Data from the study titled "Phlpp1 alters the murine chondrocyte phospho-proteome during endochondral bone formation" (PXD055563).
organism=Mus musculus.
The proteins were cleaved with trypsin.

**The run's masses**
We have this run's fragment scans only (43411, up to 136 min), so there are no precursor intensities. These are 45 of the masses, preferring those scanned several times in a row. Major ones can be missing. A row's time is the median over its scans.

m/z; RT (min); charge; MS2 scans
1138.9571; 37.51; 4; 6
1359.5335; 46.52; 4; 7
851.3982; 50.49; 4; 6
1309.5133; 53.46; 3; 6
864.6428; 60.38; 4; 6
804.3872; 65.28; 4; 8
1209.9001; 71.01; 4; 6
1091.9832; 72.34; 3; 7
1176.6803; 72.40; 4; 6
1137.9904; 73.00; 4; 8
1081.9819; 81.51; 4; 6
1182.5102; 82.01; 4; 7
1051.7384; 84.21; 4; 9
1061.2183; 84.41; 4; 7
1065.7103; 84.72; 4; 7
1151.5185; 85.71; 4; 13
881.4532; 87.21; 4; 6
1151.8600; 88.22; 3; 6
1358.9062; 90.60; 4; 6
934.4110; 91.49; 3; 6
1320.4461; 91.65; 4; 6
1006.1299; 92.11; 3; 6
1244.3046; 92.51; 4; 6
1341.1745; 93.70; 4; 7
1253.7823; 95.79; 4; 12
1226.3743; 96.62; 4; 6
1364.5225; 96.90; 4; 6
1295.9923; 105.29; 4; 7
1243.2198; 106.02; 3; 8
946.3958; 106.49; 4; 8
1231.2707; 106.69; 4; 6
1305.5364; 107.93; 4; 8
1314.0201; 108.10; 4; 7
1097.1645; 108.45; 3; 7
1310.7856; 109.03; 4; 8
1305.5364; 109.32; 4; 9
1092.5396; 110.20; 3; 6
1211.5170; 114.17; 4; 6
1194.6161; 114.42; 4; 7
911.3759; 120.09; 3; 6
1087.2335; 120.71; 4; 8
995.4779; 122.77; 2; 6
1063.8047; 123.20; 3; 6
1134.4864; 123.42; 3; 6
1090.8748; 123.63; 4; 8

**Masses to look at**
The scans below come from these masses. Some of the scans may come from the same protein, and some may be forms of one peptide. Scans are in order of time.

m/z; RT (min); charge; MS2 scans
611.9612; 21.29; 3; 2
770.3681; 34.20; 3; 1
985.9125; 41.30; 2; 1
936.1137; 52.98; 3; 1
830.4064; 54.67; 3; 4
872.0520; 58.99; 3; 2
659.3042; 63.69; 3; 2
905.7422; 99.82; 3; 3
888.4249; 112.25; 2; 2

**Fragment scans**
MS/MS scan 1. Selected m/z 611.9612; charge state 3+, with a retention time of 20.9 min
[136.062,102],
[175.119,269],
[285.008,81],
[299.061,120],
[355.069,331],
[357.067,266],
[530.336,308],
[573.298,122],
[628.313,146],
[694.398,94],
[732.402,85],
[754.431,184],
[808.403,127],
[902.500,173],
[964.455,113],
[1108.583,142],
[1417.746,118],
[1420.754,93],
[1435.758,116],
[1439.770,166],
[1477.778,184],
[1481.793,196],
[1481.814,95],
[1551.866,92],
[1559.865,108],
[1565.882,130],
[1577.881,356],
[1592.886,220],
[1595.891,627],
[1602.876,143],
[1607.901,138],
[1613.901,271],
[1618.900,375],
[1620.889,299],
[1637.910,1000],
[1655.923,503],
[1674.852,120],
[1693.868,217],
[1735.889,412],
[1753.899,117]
Likeliest peptide: (tmtpro)-RS(ph)PTSS(ph)PTPQRR
Certainty: favoured
Also possible: (tmtpro)-RS(ph)PTSSPT(ph)PQRR (outside chance); (tmtpro)-RS(ph)PTS(ph)SPTPQRR (outside chance); (tmtpro)-RS(ph)PT(ph)SSPTPQRR (outside chance)
The fragments leave the site open.
Fragments explained for the leading candidate:
ion	m/z
y1	175.119
b2-H3PO4	530.336
b2	628.313
y6	754.431
b4-H2O	808.403
y10-H3PO4	1108.583

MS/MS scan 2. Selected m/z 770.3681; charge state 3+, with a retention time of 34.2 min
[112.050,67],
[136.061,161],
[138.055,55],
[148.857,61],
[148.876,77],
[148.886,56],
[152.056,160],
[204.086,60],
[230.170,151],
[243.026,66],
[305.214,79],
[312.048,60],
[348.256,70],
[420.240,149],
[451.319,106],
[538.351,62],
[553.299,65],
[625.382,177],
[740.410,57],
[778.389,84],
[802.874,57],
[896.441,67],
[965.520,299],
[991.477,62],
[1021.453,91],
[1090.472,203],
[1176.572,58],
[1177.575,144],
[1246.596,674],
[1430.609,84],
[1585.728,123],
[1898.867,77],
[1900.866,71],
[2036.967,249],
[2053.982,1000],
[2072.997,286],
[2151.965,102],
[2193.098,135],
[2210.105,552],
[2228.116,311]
Likeliest peptide: (tmtpro)-DTQEAGRDS(ph)PQDSSK(tmtpro)
Certainty: secure
Peaks accounted for:
ion	m/z
whole tag	305.214
b1	420.240
y1	451.319
y2	538.351
y3	625.382
y4	740.410
b4	778.389
y14-H3PO4++	896.441
y6	965.520
b8	1177.575
b9-H3PO4	1246.596

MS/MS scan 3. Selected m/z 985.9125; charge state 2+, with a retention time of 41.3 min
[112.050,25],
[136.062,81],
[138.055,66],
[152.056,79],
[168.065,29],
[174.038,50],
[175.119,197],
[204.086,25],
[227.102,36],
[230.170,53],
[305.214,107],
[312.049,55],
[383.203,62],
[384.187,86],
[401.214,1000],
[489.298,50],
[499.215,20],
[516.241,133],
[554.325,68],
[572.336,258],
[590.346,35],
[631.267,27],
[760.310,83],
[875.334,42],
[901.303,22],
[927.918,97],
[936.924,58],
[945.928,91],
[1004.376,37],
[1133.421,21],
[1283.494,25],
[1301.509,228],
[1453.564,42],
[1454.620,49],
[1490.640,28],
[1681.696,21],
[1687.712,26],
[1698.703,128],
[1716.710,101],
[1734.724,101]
Likeliest peptide: (tmtpro)-PST(ph)PAEEDEDDPER
Certainty: secure
Peaks accounted for:
ion	m/z
y1	175.119
int PE	227.102
whole tag	305.214
y3-H2O	383.203
y3-NH3	384.187
y3	401.214
b2	489.298
y4-NH3	499.215
y4	516.241
b3-H3PO4	572.336
y5	631.267
y6	760.310
y7	875.334
p-H3PO4++	936.924
y8	1004.376
y9	1133.421
y11-H2O	1283.494
y11	1301.509

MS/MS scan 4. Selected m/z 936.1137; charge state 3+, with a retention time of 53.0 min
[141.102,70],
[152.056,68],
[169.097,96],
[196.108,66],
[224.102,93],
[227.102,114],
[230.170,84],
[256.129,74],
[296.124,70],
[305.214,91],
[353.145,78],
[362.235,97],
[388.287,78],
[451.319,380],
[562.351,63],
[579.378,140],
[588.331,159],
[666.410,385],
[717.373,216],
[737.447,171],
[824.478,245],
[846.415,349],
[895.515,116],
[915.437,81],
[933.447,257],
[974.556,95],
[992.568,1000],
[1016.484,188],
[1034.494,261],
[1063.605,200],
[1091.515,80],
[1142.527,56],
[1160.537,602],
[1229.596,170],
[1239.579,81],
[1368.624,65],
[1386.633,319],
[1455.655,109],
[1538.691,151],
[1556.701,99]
Likeliest peptide: (tmtpro)-GPEEESTGS(ph)PESTAAPASASQK(tmtpro)
Certainty: secure
Peaks accounted for:
ion	m/z
int AP-CO	141.102
int AP	169.097
int PE	227.102
int PAS	256.129
whole tag	305.214
b1	362.235
y1	451.319
y2-NH3	562.351
y2	579.378
b3	588.331
y3	666.410
b4	717.373
y4	737.447
y5	824.478
b5	846.415
y6	895.515
b6-H2O	915.437
b6	933.447
y7-H2O	974.556
y7	992.568
b7-H2O	1016.484
b7	1034.494
y8	1063.605
b8	1091.515
b9-H3PO4	1160.537
b11-H3PO4	1386.633

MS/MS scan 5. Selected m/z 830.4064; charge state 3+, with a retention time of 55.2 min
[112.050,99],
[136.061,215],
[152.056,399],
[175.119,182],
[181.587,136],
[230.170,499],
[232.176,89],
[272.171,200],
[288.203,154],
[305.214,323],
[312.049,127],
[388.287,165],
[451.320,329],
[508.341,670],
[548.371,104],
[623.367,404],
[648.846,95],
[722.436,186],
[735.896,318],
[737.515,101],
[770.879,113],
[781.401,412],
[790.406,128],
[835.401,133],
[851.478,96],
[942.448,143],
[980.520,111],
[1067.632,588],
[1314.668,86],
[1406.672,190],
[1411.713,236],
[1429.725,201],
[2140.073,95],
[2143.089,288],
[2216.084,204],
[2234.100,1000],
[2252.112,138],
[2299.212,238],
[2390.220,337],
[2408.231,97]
Likeliest peptide: (tmtpro)-K(tmtpro)GTGDC(cam)S(ph)DEEVDGK(tmtpro)
Certainty: secure
Peaks accounted for:
ion	m/z
whole tag	305.214
y1	451.320
y2	508.341
y3	623.367
b7-H3PO4++	648.846
y4	722.436
b1	737.515
b9-H3PO4++	770.879
b10-H3PO4++	835.401
y5	851.478
b12-H3PO4++	942.448
y6	980.520
b5	1067.632
b8-H3PO4	1411.713

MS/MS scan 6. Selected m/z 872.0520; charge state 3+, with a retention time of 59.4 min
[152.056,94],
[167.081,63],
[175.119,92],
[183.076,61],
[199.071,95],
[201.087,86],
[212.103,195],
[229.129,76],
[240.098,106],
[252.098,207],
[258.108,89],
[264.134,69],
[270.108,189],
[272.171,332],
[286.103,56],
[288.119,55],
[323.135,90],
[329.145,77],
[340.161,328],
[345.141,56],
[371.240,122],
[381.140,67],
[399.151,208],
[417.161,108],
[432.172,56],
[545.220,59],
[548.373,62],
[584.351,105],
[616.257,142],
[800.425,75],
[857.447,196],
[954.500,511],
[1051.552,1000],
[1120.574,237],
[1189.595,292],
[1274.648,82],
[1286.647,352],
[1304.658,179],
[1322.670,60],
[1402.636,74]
Likeliest peptide: (ac)-ASSEQAEQPNQPSS(ph)PPGSENVVPR
Certainty: probable
Peaks accounted for:
ion	m/z
y1	175.119
b2-H2O	183.076
b2	201.087
int PN	212.103
int EQ-H2O	240.098
int EQ	258.108
b3-H2O	270.108
y2	272.171
b3	288.119
int EQA	329.145
int QPN	340.161
int SEQ	345.141
y3	371.240
b4-H2O	399.151
b4	417.161
int SSEQ	432.172
b5	545.220
y5	584.351
b6	616.257
y7	800.425
y8	857.447
y9	954.500
y10	1051.552
y11-H3PO4	1120.574
y13-H3PO4	1304.658
y13	1402.636

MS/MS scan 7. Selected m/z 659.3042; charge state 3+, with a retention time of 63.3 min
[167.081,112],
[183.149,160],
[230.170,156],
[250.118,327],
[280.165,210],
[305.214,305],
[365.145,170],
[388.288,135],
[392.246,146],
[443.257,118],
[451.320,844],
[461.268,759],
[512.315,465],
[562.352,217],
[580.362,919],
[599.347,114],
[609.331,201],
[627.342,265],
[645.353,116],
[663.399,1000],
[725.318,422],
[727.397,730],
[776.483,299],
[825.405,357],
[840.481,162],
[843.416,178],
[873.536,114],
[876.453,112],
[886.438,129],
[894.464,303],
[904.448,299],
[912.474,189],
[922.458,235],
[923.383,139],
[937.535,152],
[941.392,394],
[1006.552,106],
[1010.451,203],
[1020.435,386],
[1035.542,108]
Likeliest peptide: (tmtpro)-SS(ph)PSES(ph)PLM(ox)EK(tmtpro)
Certainty: secure
Peaks accounted for:
ion	m/z
whole tag	305.214
b1	392.246
y1	451.320
b2-H3PO4	461.268
y2-H2O	562.352
y2	580.362
b4-H3PO4	645.353
y3-CH4SO	663.399
b4-H2O	725.318
y3	727.397
y4-CH4SO	776.483
y4	840.481
y5-CH4SO	873.536
y5	937.535
b6-H3PO4	941.392
y6-H3PO4	1006.552

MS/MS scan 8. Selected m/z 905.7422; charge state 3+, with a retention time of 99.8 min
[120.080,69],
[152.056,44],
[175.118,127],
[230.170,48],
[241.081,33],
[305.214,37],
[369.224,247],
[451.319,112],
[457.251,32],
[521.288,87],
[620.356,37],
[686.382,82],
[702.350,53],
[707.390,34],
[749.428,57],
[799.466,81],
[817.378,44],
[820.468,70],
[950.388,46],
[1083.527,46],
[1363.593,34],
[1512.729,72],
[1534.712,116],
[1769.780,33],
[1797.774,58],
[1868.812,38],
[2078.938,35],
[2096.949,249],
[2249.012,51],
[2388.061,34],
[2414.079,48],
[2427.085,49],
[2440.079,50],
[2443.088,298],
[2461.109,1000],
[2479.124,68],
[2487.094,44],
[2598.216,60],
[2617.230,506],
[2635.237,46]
Likeliest peptide: (tmtpro)-FSFLASDT(ph)EEEEEN(deam)SSAGPGAR
Certainty: uncertain
Also possible: (tmtpro)-FSFLAS(ph)DTEEEEENSSAGPGAR isolated at M+1 (outside chance); (tmtpro)-FSFLASDT(ph)EEEEENSSAGPGAR isolated at M+1 (outside chance)
Fragments explained for the leading candidate:
ion	m/z
immonium F	120.080
y1	175.118
whole tag	305.214
y5	457.251
b3	686.382
y8	702.350
b4	799.466
y9	817.378
b21-H3PO4	2443.088

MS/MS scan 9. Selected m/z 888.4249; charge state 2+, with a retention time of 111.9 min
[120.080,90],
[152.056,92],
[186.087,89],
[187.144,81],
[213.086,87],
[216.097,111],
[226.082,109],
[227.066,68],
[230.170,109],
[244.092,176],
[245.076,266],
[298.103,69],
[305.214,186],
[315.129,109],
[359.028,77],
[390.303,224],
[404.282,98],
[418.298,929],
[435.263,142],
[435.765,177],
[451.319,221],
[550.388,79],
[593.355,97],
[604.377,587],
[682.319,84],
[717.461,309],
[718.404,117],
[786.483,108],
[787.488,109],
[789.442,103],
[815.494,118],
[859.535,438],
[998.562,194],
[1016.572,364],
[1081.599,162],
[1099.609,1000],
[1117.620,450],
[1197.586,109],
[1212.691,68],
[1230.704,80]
Likeliest peptide: (tmtpro)-IWLS(ph)TETLANED
Certainty: favoured
Also possible: (tmtpro)-IWLST(ph)ETLANED (outside chance)
The fragments leave the site open.
Fragments explained for the leading candidate:
ion	m/z
int AN	186.087
int NE-CO	216.097
int NE-H2O	226.082
int NE	244.092
y2-H2O	245.076
whole tag	305.214
int ANE	315.129
a1	390.303
b1	418.298
b2	604.377
b3	717.461
b4-H3PO4	786.483
b4-H3PO4 isotope	787.488
b6-H3PO4	1016.572
b7-H3PO4	1117.620
b7-H2O	1197.586
b8-H3PO4	1230.704

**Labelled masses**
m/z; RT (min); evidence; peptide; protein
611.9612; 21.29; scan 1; (tmtpro)-RS(ph)PTSS(ph)PTPQRR (site uncertain); Dnm1
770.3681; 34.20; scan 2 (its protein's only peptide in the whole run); (tmtpro)-DTQEAGRDS(ph)PQDSSK(tmtpro); H2-T10 (rests on one peptide)
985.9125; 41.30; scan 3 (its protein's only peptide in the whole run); (tmtpro)-PST(ph)PAEEDEDDPER; Setd1a (rests on one peptide)
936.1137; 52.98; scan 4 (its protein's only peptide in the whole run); (tmtpro)-GPEEESTGS(ph)PESTAAPASASQK(tmtpro); Kif22 (rests on one peptide)
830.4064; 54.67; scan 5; (tmtpro)-K(tmtpro)GTGDC(cam)S(ph)DEEVDGK(tmtpro); Myh9
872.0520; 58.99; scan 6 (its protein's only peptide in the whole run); (ac)-ASSEQAEQPNQPSS(ph)PPGSENVVPR; Pex14 (rests on one peptide)
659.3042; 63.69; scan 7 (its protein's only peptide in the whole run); (tmtpro)-SS(ph)PSES(ph)PLM(ox)EK(tmtpro); Slc20a1 (rests on one peptide)
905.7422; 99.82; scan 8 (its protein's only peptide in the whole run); (tmtpro)-FSFLASDT(ph)EEEEEN(deam)SSAGPGAR (only a guess); Setd1a, if the peptide is right (rests on one peptide)
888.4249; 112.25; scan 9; (tmtpro)-IWLS(ph)TETLANED (site uncertain); Mtmr10